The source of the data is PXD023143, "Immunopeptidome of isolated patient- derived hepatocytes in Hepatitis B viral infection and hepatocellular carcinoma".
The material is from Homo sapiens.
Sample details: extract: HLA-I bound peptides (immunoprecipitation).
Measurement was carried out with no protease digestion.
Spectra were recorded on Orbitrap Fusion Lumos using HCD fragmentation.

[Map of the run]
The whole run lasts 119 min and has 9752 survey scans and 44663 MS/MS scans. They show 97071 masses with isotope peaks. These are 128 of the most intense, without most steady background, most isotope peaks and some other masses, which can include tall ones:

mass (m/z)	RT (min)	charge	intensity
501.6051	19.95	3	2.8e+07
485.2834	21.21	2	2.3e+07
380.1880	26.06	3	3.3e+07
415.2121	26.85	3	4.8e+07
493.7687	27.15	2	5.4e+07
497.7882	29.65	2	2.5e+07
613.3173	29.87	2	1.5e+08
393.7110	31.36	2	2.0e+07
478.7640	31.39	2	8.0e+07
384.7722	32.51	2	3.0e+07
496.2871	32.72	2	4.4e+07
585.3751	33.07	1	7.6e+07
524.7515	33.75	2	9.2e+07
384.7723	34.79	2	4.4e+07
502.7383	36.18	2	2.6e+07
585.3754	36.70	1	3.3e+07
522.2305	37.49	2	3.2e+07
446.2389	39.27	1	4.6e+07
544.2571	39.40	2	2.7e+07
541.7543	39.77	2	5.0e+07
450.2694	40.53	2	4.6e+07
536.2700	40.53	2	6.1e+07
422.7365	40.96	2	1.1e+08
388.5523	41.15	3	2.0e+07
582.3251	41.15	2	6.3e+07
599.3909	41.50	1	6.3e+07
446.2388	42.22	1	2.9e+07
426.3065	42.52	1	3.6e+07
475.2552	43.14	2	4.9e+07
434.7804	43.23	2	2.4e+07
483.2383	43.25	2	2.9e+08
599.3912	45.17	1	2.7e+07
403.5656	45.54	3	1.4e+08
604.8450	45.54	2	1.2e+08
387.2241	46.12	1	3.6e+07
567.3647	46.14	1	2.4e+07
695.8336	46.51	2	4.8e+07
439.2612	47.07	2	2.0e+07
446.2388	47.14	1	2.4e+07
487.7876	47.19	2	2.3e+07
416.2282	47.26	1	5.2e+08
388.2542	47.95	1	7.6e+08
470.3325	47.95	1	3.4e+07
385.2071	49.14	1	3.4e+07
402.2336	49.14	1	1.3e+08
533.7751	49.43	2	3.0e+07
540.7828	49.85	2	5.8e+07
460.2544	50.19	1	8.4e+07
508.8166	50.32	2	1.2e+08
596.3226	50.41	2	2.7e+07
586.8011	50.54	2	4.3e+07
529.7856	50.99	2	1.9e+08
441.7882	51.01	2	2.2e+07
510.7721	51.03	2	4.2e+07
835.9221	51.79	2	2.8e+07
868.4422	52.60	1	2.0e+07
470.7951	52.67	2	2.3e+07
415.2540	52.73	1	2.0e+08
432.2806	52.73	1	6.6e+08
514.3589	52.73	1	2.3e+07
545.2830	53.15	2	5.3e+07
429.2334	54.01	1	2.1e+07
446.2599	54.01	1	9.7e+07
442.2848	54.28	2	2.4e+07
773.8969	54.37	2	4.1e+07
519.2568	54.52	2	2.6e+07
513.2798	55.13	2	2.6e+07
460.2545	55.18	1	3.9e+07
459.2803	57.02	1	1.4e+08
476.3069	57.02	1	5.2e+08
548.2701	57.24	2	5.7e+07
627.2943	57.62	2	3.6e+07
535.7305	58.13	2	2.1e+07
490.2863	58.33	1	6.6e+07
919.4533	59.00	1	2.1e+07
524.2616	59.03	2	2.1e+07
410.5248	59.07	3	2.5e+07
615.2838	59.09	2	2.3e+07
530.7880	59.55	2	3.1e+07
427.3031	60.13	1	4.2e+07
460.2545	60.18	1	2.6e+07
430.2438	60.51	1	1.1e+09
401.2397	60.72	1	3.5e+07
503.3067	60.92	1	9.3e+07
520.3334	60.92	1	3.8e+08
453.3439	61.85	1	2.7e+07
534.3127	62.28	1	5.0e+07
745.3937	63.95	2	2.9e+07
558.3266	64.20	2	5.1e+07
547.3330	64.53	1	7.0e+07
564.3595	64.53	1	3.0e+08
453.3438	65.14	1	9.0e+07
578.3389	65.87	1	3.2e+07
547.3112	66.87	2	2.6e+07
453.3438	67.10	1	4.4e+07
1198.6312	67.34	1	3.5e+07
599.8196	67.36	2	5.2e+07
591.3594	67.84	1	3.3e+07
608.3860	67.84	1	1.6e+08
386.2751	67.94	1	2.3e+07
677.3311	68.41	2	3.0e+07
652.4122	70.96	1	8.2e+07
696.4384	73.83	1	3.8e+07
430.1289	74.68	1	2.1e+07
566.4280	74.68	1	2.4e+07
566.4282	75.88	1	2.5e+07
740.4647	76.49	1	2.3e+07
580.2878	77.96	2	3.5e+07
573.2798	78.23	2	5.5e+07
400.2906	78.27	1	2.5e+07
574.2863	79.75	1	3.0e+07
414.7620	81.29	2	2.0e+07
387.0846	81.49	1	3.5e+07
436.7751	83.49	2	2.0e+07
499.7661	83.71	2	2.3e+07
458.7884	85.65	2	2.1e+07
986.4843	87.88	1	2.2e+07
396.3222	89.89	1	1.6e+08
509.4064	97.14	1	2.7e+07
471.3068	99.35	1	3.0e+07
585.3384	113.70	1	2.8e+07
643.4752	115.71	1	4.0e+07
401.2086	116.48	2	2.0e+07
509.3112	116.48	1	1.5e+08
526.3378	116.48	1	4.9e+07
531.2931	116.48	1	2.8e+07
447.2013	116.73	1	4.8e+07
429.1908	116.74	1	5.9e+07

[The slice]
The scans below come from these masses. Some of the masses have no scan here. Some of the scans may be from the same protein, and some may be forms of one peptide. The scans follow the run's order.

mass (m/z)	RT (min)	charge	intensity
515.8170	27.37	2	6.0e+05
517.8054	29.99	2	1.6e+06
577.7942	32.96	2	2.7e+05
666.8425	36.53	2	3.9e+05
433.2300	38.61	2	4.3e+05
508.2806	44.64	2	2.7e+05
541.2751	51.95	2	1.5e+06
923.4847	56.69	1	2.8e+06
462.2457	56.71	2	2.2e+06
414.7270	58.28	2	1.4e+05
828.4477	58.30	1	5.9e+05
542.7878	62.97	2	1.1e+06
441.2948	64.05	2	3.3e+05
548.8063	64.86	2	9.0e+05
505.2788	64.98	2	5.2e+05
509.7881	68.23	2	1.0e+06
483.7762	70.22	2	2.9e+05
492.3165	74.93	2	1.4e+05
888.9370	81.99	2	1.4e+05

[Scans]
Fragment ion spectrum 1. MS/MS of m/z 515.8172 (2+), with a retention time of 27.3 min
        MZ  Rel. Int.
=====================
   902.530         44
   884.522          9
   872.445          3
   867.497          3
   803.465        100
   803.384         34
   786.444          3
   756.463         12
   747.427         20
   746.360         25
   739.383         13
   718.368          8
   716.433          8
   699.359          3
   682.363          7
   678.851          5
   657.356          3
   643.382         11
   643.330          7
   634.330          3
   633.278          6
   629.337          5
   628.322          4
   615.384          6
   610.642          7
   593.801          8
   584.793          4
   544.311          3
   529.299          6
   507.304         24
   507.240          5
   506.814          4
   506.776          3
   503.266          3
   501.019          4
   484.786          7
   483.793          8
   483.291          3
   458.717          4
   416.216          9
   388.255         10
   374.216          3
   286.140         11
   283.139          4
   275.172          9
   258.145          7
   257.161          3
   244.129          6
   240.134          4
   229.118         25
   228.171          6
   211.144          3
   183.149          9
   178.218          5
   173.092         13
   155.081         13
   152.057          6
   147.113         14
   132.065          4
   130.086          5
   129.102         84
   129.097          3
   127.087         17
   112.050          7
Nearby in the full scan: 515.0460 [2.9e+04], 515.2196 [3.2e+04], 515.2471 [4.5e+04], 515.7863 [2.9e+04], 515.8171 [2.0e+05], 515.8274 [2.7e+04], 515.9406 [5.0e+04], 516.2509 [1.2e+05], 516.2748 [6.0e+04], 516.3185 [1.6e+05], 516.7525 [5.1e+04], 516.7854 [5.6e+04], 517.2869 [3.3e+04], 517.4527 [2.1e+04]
First choice: KVSTQVLQK, probability 99%
Protein: Dedicator of cytokinesis protein 8 (DOCK8, Q8NF50)
Explained peaks: [(147.11, "y1"), (275.17, "y2"), (388.26, "y3"), (615.38, "y5"), (716.43, "y6"), (803.47, "y7"), (902.53, "y8"), (228.17, "b2"), (544.31, "b5"), (643.38, "b6"), (756.46, "b7"), (884.52, "b8"), (129.10, "y1-H2O"), (130.09, "y1-NH3"), (257.16, "y2-H2O"), (258.15, "y2-NH3"), (786.44, "y7-NH3"), (211.14, "b2-NH3"), (867.50, "b8-NH3"), (506.81, "parent-H2O 2+"), (507.30, "parent-NH3 2+"), (416.22, "internal VSTQ")]

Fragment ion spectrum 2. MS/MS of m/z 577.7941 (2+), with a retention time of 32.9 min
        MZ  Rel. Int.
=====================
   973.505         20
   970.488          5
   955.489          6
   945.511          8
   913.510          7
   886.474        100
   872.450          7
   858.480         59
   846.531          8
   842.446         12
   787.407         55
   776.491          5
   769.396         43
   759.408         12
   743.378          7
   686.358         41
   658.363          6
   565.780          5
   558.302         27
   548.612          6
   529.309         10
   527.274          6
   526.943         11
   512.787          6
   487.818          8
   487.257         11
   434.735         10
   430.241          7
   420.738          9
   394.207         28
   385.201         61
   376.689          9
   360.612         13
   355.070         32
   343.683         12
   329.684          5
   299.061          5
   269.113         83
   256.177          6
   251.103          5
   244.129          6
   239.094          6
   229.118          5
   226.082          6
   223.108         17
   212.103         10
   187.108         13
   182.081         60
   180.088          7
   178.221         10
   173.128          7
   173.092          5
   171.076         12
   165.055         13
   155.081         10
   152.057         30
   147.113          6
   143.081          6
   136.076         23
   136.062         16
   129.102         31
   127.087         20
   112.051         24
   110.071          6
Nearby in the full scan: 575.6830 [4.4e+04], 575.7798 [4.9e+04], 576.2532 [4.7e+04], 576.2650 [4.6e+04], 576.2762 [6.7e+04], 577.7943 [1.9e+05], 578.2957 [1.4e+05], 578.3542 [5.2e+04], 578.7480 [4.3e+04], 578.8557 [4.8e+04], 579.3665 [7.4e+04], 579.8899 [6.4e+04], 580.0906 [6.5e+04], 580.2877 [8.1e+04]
First choice: RVSSQQTVSY, probability 99%
Protein: Serine/threonine-protein kinase WNK1 (WNK1, Q9H4A3)
Explained peaks: [(182.08, "y1"), (269.11, "y2"), (256.18, "b2"), (430.24, "b4"), (558.30, "b5"), (686.36, "b6"), (343.68, "b6 2+"), (787.41, "b7"), (394.21, "b7 2+"), (886.47, "b8"), (973.51, "b9"), (487.26, "b9 2+"), (251.10, "y2-H2O"), (769.40, "b7-H2O"), (385.20, "b7-H2O 2+"), (434.74, "b8-H2O 2+"), (955.49, "b9-H2O"), (658.36, "a6"), (759.41, "a7"), (858.48, "a8"), (945.51, "a9"), (187.11, "internal VS"), (136.08, "imm Y")]

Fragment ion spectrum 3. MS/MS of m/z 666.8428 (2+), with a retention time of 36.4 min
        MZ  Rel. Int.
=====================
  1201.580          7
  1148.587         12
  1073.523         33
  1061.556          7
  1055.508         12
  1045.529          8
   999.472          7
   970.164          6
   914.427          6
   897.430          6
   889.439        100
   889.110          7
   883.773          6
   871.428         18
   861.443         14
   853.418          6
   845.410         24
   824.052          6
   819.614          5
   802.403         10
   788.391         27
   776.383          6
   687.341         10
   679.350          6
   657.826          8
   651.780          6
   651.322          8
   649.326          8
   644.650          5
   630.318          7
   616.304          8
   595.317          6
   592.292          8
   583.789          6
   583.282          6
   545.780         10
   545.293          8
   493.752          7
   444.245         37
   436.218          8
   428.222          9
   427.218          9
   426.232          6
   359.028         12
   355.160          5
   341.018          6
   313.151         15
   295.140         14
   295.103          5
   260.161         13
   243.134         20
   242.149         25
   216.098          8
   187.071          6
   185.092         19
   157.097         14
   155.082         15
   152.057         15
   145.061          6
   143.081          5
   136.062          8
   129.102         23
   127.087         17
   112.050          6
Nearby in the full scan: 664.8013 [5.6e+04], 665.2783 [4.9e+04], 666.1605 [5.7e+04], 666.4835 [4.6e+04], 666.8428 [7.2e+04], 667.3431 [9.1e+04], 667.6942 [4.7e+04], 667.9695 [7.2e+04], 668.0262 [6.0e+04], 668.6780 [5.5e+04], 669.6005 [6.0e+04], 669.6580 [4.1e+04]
First choice: SPSTSRATTPSQL, probability 99%
Protein: NHS-like protein 2 (NHSL2, Q5HYW2)
Explained peaks: [(260.16, "y2"), (444.25, "y4"), (545.29, "y5"), (1061.56, "y10"), (1148.59, "y11"), (185.09, "b2"), (616.30, "b6"), (687.34, "b7"), (788.39, "b8"), (889.44, "b9"), (493.75, "b10 2+"), (1073.52, "b11"), (1201.58, "b12"), (242.15, "y2-H2O"), (243.13, "y2-NH3"), (426.23, "y4-H2O"), (427.22, "y4-NH3"), (355.16, "b4-H2O"), (871.43, "b9-H2O"), (436.22, "b9-H2O 2+"), (1055.51, "b11-H2O"), (592.29, "b12-H2O 2+"), (157.10, "a2"), (861.44, "a9"), (1045.53, "a11"), (216.10, "internal SQ"), (295.14, "internal PSQ-H2O"), (313.15, "internal PSQ")]

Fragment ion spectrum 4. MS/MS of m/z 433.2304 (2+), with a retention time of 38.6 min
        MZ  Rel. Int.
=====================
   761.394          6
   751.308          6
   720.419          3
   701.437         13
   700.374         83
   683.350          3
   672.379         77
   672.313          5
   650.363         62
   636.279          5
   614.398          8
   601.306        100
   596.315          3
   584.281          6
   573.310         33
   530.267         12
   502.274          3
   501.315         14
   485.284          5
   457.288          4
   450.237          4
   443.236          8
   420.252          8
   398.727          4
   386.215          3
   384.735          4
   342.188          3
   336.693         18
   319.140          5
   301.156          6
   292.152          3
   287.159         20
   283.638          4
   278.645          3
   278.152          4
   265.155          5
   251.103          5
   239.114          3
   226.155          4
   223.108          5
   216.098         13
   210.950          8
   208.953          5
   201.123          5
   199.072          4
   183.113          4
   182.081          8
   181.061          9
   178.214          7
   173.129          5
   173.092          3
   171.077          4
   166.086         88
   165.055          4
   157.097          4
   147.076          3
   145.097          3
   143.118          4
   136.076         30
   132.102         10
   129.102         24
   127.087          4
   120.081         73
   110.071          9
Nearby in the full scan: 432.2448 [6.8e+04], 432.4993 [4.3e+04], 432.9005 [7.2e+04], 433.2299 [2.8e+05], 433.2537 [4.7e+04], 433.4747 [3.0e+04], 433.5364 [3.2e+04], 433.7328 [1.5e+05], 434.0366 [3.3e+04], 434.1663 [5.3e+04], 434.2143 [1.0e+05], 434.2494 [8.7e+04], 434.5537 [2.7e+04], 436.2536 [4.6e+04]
First choice: SQARSAVF, probability 98%
Protein: Dedicator of cytokinesis protein 8 (DOCK8, Q8NF50)
Explained peaks: [(166.09, "y1"), (265.16, "y2"), (650.36, "y6"), (216.10, "b2"), (443.24, "b4"), (530.27, "b5"), (601.31, "b6"), (301.16, "b6 2+"), (700.37, "b7"), (761.39, "y7-NH3"), (199.07, "b2-NH3"), (584.28, "b6-NH3"), (292.15, "b6-H2O 2+"), (683.35, "b7-NH3"), (502.27, "a5"), (573.31, "a6"), (672.38, "a7"), (386.22, "internal ARSA"), (120.08, "imm F")]

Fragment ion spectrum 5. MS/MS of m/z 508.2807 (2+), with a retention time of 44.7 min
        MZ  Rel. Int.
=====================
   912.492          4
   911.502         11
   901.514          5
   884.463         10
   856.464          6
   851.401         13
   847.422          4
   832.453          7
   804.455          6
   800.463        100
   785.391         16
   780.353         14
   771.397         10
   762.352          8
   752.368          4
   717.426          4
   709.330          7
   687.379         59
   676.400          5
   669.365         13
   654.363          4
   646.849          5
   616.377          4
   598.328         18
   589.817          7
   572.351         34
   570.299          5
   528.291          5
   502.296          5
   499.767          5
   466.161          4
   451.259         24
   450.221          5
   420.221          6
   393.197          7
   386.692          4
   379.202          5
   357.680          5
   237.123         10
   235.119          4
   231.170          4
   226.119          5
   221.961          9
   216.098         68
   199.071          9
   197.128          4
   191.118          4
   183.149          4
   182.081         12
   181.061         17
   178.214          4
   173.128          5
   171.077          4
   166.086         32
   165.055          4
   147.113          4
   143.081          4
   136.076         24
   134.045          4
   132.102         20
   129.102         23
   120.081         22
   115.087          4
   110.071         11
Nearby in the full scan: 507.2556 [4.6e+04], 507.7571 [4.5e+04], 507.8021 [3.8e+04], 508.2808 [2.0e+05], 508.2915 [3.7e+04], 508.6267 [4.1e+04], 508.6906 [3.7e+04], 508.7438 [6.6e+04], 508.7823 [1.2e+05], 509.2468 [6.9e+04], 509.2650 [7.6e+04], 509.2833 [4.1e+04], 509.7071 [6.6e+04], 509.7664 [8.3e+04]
First choice: SQIDNRAVL, probability 99%
Protein: F-box/LRR-repeat protein 4 (FBXL4, Q9UKA2)
Explained peaks: [(132.10, "y1"), (231.17, "y2"), (572.35, "y5"), (687.38, "y6"), (800.46, "y7"), (216.10, "b2"), (357.68, "b6 2+"), (785.39, "b7"), (393.20, "b7 2+"), (884.46, "b8"), (669.37, "y6-H2O"), (911.50, "y8-NH3"), (199.07, "b2-NH3"), (856.46, "a8"), (499.77, "parent-NH3 2+")]

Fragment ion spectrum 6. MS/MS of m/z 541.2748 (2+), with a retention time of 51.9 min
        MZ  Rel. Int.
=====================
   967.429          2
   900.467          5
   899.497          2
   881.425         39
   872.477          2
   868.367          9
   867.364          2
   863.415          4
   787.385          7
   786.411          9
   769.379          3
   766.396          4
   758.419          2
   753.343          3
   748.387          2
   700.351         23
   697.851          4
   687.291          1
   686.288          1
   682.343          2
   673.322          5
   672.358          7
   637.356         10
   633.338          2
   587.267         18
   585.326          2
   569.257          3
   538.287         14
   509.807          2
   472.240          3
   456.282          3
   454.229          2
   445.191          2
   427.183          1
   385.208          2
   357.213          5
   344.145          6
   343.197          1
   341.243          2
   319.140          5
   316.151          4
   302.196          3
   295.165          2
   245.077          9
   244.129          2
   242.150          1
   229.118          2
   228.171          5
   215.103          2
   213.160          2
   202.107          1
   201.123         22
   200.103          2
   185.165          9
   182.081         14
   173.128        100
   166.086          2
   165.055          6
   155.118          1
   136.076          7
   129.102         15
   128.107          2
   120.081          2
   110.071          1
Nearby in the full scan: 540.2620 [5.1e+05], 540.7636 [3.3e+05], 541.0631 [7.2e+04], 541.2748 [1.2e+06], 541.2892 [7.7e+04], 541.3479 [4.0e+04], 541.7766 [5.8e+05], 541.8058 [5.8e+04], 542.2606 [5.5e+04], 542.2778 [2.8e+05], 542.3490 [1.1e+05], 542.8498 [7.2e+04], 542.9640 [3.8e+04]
First choice: TVDVEDKIY, probability 65% or TDVEVDKIY, probability 5%
Explained peaks for the first candidate: [(182.08, "y1"), (295.17, "y2"), (538.29, "y4"), (766.40, "y6"), (881.43, "y7"), (201.12, "b2"), (316.15, "b3"), (787.39, "b7"), (900.47, "b8"), (748.39, "y6-H2O"), (863.42, "y7-H2O"), (769.38, "b7-H2O"), (173.13, "a2"), (872.48, "a8"), (215.10, "internal VD"), (229.12, "internal VE"), (244.13, "internal DK"), (245.08, "internal ED"), (344.15, "internal DVE"), (357.21, "internal DKI"), (472.24, "internal VEDK"), (136.08, "imm Y")]

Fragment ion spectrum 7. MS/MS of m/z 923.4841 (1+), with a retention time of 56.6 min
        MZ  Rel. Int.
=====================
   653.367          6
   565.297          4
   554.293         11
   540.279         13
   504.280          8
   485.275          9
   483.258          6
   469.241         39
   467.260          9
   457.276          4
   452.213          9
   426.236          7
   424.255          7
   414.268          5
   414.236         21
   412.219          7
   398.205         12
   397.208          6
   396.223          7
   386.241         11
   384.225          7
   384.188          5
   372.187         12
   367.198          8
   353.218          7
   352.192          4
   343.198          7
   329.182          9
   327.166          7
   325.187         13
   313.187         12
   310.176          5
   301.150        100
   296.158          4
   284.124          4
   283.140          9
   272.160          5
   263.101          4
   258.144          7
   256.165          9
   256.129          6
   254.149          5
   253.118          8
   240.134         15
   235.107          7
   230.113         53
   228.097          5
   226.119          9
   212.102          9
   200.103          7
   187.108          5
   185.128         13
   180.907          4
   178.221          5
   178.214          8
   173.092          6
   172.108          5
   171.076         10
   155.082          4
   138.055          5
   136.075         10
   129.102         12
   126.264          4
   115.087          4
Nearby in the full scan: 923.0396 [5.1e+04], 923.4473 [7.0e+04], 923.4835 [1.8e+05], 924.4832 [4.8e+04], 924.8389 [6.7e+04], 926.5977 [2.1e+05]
First choice: TQALASVAY, probability 99%
Protein: ABI gene family member 3 (ABI3, Q9P2A4)
Explained peaks: [(253.12, "y2"), (352.19, "y3"), (230.11, "b2"), (301.15, "b3"), (414.24, "b4"), (485.28, "b5"), (235.11, "y2-H2O"), (396.22, "b4-H2O"), (397.21, "b4-NH3"), (467.26, "b5-H2O"), (554.29, "b6-H2O"), (653.37, "b7-H2O"), (386.24, "a4"), (457.28, "a5"), (240.13, "internal ASV-H2O"), (254.15, "internal LAS-H2O"), (256.17, "internal ALA"), (258.14, "internal ASV"), (272.16, "internal LAS"), (313.19, "internal QAL"), (329.18, "internal ASVA"), (343.20, "internal ALAS"), (384.23, "internal QALA"), (136.08, "imm Y")]

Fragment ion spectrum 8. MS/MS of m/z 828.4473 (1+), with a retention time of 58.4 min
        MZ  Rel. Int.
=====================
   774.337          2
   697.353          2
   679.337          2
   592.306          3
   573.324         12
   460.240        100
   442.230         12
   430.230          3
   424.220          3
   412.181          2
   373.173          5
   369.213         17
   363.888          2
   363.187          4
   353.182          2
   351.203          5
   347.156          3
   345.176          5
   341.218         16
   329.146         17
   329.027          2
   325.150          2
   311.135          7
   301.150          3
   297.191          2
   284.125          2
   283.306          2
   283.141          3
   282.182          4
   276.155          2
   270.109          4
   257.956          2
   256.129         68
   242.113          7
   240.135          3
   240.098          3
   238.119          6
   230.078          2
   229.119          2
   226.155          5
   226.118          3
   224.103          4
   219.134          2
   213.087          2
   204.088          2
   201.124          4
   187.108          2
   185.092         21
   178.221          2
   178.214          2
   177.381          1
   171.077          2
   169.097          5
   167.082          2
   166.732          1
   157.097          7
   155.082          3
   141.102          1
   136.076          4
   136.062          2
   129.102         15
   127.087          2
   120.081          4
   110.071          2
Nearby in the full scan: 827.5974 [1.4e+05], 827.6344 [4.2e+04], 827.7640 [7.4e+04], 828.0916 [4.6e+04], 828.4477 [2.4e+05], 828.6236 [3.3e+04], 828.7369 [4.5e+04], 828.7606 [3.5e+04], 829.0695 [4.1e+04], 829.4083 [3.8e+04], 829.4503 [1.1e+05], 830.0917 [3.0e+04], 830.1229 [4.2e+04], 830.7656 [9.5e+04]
First choice: SPALPSGSL, probability 99%
Protein: ETS domain-containing protein Elk-3 (ELK3, P41970)
Explained peaks: [(219.13, "y2"), (276.16, "y3"), (363.19, "y4"), (460.24, "y5"), (573.32, "y6"), (185.09, "b2"), (256.13, "b3"), (369.21, "b4"), (697.35, "b8"), (201.12, "y2-H2O"), (345.18, "y4-H2O"), (442.23, "y5-H2O"), (351.20, "b4-H2O"), (592.31, "b7-H2O"), (679.34, "b8-H2O"), (157.10, "a2"), (341.22, "a4"), (141.10, "internal PA-CO"), (169.10, "internal PA"), (224.10, "internal PSG-H2O"), (242.11, "internal PSG"), (282.18, "internal PAL"), (329.15, "internal PSGS")]

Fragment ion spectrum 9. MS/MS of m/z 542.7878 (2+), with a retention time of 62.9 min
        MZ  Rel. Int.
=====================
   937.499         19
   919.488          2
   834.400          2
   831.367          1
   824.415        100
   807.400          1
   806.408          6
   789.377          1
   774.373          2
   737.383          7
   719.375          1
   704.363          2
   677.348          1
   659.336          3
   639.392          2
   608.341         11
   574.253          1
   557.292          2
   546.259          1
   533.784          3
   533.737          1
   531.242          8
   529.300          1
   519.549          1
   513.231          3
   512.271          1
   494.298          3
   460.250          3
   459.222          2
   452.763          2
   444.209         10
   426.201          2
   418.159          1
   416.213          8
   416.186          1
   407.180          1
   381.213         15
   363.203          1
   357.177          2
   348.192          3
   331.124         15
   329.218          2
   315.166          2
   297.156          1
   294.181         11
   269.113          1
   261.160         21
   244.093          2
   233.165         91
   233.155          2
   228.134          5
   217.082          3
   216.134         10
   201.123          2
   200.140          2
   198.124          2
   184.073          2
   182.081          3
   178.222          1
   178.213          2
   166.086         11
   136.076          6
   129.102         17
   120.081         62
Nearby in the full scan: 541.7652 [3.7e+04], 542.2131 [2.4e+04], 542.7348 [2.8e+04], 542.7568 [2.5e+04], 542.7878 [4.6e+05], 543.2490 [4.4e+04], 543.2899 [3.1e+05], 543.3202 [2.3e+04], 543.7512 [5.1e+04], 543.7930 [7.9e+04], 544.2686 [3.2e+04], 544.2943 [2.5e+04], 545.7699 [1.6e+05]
First choice: FLSENISKF, probability 99%
Protein: Endothelial PAS domain-containing protein 1 (EPAS1, Q99814)
Explained peaks: [(166.09, "y1"), (294.18, "y2"), (381.21, "y3"), (494.30, "y4"), (608.34, "y5"), (737.38, "y6"), (824.42, "y7"), (937.50, "y8"), (261.16, "b2"), (348.19, "b3"), (704.36, "b6"), (919.49, "b8"), (460.25, "b8 2+"), (363.20, "y3-H2O"), (719.38, "y6-H2O"), (806.41, "y7-H2O"), (459.22, "b4-H2O"), (574.25, "b5-NH3"), (774.37, "b7-NH3"), (233.17, "a2"), (533.78, "parent-H2O 2+"), (198.12, "internal SK-H2O"), (200.14, "internal NI-CO"), (201.12, "internal LS"), (216.13, "internal SK"), (217.08, "internal SE"), (228.13, "internal NI"), (244.09, "internal EN"), (297.16, "internal NIS-H2O"), (315.17, "internal NIS"), (329.22, "internal ISK"), (331.12, "internal SEN"), (357.18, "internal ENI"), (444.21, "internal LSEN"), (120.08, "imm F")]

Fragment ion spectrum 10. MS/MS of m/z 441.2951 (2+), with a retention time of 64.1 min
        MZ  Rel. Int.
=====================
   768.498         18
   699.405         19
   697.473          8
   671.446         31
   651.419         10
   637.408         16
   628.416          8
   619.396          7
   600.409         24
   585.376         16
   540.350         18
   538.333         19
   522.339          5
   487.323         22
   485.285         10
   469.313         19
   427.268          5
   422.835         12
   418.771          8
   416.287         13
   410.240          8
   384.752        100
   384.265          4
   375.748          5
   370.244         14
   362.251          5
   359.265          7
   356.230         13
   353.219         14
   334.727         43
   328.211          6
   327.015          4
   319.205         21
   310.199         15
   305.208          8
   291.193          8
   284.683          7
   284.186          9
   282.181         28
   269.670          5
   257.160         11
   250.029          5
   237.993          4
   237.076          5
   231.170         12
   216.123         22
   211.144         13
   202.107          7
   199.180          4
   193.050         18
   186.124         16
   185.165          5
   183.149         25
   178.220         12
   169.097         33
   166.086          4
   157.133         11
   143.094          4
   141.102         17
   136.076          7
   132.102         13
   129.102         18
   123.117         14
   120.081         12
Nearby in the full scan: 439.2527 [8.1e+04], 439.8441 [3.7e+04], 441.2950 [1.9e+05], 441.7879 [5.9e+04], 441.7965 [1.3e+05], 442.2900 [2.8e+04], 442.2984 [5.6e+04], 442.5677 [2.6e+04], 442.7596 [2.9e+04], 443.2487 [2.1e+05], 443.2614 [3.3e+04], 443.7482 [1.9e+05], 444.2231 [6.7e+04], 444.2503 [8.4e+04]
First choice: IPALAGKVL, probability 99%
Protein: Cytochrome P450 2D6 (CYP2D6, P10635) (or a close relative)
Explained peaks: [(132.10, "y1"), (231.17, "y2"), (359.27, "y3"), (416.29, "y4"), (487.32, "y5"), (600.41, "y6"), (671.45, "y7"), (768.50, "y8"), (384.75, "y8 2+"), (211.14, "b2"), (282.18, "b3"), (651.42, "b7"), (375.75, "b8 2+"), (183.15, "a2"), (257.16, "internal AGK"), (353.22, "internal PALA"), (356.23, "internal AGKV"), (370.24, "internal LAGK"), (410.24, "internal PALAG"), (538.33, "internal PALAGK")]

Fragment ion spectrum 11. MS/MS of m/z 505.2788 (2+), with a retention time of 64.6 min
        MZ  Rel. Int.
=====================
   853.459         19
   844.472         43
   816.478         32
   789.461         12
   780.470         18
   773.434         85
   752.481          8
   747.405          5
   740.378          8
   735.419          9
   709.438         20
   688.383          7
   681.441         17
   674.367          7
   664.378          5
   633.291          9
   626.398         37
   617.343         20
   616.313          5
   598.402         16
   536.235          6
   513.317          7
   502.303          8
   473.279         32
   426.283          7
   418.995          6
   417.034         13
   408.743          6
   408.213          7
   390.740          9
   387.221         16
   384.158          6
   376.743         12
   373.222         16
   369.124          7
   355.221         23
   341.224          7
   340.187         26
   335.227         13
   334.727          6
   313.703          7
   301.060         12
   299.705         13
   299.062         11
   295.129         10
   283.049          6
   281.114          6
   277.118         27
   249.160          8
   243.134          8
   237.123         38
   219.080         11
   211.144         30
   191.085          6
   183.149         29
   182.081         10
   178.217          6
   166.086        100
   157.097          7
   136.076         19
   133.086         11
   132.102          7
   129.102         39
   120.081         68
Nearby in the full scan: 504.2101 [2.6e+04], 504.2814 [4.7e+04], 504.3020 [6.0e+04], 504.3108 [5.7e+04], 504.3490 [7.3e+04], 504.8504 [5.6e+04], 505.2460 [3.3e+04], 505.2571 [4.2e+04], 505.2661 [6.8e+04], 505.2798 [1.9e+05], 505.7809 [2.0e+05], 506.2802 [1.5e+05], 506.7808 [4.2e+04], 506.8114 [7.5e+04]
First choice: GVIRSLM(+15.99)AF, probability 99%
Protein: Splicing factor 3B subunit 3 (SF3B3, Q15393)
Explained peaks: [(166.09, "y1"), (237.12, "y2"), (384.16, "y3"), (740.38, "y6"), (853.46, "y7"), (157.10, "b2"), (426.28, "b4"), (513.32, "b5"), (626.40, "b6"), (313.70, "b6 2+"), (773.43, "b7"), (387.22, "b7 2+"), (844.47, "b8"), (789.46, "y7-CH4SO"), (709.44, "b7-CH4SO"), (780.47, "b8-CH4SO"), (129.10, "a2"), (598.40, "a6"), (816.48, "a8"), (473.28, "parent-CH4SO 2+"), (191.09, "internal M(+15.99)A-CO"), (219.08, "internal M(+15.99)A"), (120.08, "imm F")]

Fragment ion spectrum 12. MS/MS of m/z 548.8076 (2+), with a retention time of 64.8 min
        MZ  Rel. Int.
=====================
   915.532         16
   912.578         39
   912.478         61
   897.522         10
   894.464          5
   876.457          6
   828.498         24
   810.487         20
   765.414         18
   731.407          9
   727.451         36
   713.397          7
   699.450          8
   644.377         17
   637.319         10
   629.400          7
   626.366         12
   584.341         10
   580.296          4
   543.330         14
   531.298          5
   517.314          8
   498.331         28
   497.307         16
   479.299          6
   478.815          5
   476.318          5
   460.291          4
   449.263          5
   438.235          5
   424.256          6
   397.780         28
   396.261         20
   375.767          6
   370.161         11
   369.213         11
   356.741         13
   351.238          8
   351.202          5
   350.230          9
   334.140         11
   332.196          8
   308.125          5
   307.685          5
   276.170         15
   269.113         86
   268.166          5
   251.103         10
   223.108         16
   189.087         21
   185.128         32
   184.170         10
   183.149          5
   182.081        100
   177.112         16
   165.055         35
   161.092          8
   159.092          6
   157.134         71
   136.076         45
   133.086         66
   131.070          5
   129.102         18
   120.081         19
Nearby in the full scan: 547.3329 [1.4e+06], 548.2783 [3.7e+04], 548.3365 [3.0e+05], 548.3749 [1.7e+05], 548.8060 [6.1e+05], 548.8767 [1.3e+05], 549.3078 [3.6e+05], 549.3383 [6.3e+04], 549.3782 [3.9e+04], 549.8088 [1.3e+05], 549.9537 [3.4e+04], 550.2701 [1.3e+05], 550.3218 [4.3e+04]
First choice: ALFKGPITSY, probability 99%
Protein: Sickle tail protein homolog (KIAA1217, Q5T5P2)
Explained peaks: [(182.08, "y1"), (269.11, "y2"), (370.16, "y3"), (580.30, "y5"), (637.32, "y6"), (765.41, "y7"), (912.48, "y8"), (185.13, "b2"), (332.20, "b3"), (460.29, "b4"), (517.31, "b5"), (307.69, "b6 2+"), (727.45, "b7"), (828.50, "b8"), (915.53, "b9"), (251.10, "y2-H2O"), (894.46, "y8-H2O"), (810.49, "b8-H2O"), (897.52, "b9-H2O"), (449.26, "b9-H2O 2+"), (157.13, "a2"), (699.45, "a7"), (161.09, "internal TS-CO"), (189.09, "internal TS"), (268.17, "internal GPI"), (276.17, "internal FK"), (369.21, "internal GPIT"), (396.26, "internal KGPI"), (120.08, "imm F"), (136.08, "imm Y")]

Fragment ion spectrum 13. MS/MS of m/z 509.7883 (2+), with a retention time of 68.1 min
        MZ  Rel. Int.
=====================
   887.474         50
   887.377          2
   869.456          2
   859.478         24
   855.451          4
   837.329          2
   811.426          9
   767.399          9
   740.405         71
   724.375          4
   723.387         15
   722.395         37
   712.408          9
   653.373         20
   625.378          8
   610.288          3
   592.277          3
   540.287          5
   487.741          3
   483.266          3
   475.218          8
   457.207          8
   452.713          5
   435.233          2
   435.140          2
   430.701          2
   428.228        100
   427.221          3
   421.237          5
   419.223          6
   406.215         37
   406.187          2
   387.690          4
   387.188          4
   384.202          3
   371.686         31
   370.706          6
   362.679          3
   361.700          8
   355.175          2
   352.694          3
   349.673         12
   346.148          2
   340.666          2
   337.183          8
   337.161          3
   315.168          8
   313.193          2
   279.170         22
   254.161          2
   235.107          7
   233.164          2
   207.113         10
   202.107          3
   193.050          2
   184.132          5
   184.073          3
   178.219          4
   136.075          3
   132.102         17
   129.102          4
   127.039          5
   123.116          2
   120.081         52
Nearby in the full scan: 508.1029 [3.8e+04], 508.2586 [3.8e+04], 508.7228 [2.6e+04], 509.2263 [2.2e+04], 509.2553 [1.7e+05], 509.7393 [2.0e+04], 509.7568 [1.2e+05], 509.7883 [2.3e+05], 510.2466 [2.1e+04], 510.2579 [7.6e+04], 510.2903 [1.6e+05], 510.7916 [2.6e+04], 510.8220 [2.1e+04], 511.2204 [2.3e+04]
First choice: RPQTGLSFL, probability 99%
Protein: 26S proteasome regulatory subunit 6B (PSMC4, P43686)
Explained peaks: [(132.10, "y1"), (279.17, "y2"), (254.16, "b2"), (483.27, "b4"), (540.29, "b5"), (653.37, "b6"), (740.41, "b7"), (370.71, "b7 2+"), (887.47, "b8"), (722.40, "b7-H2O"), (361.70, "b7-H2O 2+"), (869.46, "b8-H2O"), (435.23, "b8-H2O 2+"), (625.38, "a6"), (712.41, "a7"), (859.48, "a8"), (207.11, "internal SF-CO"), (235.11, "internal SF"), (120.08, "imm F")]

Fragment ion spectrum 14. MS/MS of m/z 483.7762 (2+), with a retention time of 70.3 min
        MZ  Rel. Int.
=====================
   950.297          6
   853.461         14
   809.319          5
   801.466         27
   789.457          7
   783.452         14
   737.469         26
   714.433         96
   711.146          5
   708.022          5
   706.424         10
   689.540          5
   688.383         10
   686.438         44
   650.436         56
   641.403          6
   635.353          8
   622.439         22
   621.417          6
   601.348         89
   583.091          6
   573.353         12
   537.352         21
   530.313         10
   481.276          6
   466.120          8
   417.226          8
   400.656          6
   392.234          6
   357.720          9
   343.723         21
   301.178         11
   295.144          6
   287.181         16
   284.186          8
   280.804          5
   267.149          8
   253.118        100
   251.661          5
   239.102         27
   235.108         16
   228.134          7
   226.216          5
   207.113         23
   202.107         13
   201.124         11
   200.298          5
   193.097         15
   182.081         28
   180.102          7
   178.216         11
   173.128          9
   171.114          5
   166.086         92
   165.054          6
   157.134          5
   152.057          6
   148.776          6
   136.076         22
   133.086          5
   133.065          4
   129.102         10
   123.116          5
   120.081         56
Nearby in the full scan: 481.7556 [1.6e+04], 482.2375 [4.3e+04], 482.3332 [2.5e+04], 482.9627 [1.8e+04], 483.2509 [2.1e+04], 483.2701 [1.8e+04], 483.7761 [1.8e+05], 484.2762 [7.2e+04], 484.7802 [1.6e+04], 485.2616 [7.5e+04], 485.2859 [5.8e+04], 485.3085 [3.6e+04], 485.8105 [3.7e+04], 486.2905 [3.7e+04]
First choice: IM(+15.99)RLAISF, probability 98%
Protein: Endothelial PAS domain-containing protein 1 (EPAS1, Q99814)
Explained peaks: [(166.09, "y1"), (253.12, "y2"), (706.42, "y6"), (853.46, "y7"), (417.23, "b3"), (530.31, "b4"), (601.35, "b5"), (301.18, "b5 2+"), (714.43, "b6"), (357.72, "b6 2+"), (801.47, "b7"), (235.11, "y2-H2O"), (789.46, "y7-CH4SO"), (537.35, "b5-CH4SO"), (650.44, "b6-CH4SO"), (737.47, "b7-CH4SO"), (783.45, "b7-H2O"), (392.23, "b7-H2O 2+"), (573.35, "a5"), (686.44, "a6"), (173.13, "internal IS-CO"), (201.12, "internal IS"), (120.08, "imm F")]

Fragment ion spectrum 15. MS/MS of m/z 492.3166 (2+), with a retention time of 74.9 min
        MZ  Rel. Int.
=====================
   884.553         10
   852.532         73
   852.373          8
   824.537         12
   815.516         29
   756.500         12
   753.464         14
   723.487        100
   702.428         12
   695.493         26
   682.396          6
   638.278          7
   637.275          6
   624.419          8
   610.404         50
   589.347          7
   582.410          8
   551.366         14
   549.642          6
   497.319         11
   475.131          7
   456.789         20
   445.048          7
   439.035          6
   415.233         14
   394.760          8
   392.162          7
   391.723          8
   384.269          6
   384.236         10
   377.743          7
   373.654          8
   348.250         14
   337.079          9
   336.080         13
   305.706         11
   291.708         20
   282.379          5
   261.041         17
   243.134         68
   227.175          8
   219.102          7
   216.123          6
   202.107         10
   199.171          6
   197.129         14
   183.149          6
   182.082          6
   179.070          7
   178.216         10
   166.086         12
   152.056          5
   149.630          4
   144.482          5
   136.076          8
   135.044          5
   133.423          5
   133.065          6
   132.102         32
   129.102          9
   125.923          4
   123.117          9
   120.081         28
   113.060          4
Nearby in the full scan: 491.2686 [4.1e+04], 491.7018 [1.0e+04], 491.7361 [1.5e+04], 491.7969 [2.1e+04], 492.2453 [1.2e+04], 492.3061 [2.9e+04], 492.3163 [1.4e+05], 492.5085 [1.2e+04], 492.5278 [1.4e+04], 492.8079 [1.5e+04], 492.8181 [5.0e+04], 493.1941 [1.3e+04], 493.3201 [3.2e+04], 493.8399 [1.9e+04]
First choice: VQRILLEL, probability 50% or LNRLILEL, probability 50%
Another sequence also explains some of the peaks.
Protein: 26S proteasome regulatory subunit 6B (PSMC4, P43686) (or a close relative), if the peptide is right
Explained peaks for the first candidate: [(132.10, "y1"), (756.50, "y6"), (884.55, "y7"), (384.24, "b3"), (497.32, "b4"), (610.40, "b5"), (305.71, "b5 2+"), (723.49, "b6"), (852.53, "b7"), (243.13, "y2-H2O"), (582.41, "a5"), (695.49, "a6"), (824.54, "a7"), (227.18, "internal IL")]

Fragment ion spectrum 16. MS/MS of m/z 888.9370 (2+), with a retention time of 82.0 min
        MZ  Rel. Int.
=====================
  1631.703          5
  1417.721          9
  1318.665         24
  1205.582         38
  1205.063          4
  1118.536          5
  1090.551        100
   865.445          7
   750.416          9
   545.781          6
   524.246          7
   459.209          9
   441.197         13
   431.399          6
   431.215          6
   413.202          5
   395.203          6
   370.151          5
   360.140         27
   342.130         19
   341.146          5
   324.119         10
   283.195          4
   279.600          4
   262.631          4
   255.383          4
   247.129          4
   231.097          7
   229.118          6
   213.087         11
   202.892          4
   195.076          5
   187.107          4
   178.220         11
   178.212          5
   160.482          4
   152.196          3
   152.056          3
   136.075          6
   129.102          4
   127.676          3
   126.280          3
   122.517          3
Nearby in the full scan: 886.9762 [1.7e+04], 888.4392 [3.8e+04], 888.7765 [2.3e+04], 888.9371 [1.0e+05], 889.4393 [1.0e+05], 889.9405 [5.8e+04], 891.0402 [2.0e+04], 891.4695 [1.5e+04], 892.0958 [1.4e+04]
First choice: ETEVIDPQDLLEGRY, probability 99%
Protein: Syndecan-4 (SDC4, P31431)
Explained peaks: [(395.20, "y3"), (524.25, "y4"), (750.42, "y6"), (865.45, "y7"), (1090.55, "y9"), (545.78, "y9 2+"), (1205.58, "y10"), (1318.67, "y11"), (1417.72, "y12"), (231.10, "b2"), (360.14, "b3"), (459.21, "b4"), (213.09, "b2-H2O"), (342.13, "b3-H2O"), (441.20, "b4-H2O"), (431.22, "a4"), (229.12, "internal EV"), (341.15, "internal DPQ"), (136.08, "imm Y")]

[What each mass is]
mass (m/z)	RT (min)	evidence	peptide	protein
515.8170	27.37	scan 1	KVSTQVLQK	DOCK8
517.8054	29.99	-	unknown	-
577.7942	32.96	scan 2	RVSSQQTVSY	WNK1
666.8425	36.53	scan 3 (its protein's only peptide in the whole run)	SPSTSRATTPSQL	NHSL2 (rests on one peptide)
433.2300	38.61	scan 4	SQARSAVF	DOCK8
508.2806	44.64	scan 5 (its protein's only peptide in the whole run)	SQIDNRAVL	FBXL4 (rests on one peptide)
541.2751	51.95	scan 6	TVDVEDKIY (uncertain)	-
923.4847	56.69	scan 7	TQALASVAY	ABI3
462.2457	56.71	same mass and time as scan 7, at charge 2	TQALASVAY	ABI3
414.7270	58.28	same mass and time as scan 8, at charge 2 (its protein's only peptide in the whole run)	SPALPSGSL	ELK3 (rests on one peptide)
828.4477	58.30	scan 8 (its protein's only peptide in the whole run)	SPALPSGSL	ELK3 (rests on one peptide)
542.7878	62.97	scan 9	FLSENISKF	EPAS1
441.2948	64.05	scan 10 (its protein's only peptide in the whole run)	IPALAGKVL	CYP2D6 (or a close relative) (rests on one peptide)
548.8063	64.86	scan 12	ALFKGPITSY	KIAA1217
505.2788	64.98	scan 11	GVIRSLM(+15.99)AF	SF3B3
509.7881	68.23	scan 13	RPQTGLSFL	PSMC4
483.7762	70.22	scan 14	IM(+15.99)RLAISF	EPAS1
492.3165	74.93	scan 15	VQRILLEL (only a guess)	PSMC4 (or a close relative), if the peptide is right
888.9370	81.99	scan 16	ETEVIDPQDLLEGRY	SDC4

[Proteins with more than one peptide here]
- Scans 1 and 4: 2 peptides of Dedicator of cytokinesis protein 8 (DOCK8, Q8NF50). These scans cover residues 327-334 and 1348-1356 of its 2099 residues.
- Scans 9 and 14: 2 peptides of Endothelial PAS domain-containing protein 1 (EPAS1, Q99814). These scans cover residues 56-63 and 110-118 of its 870 residues.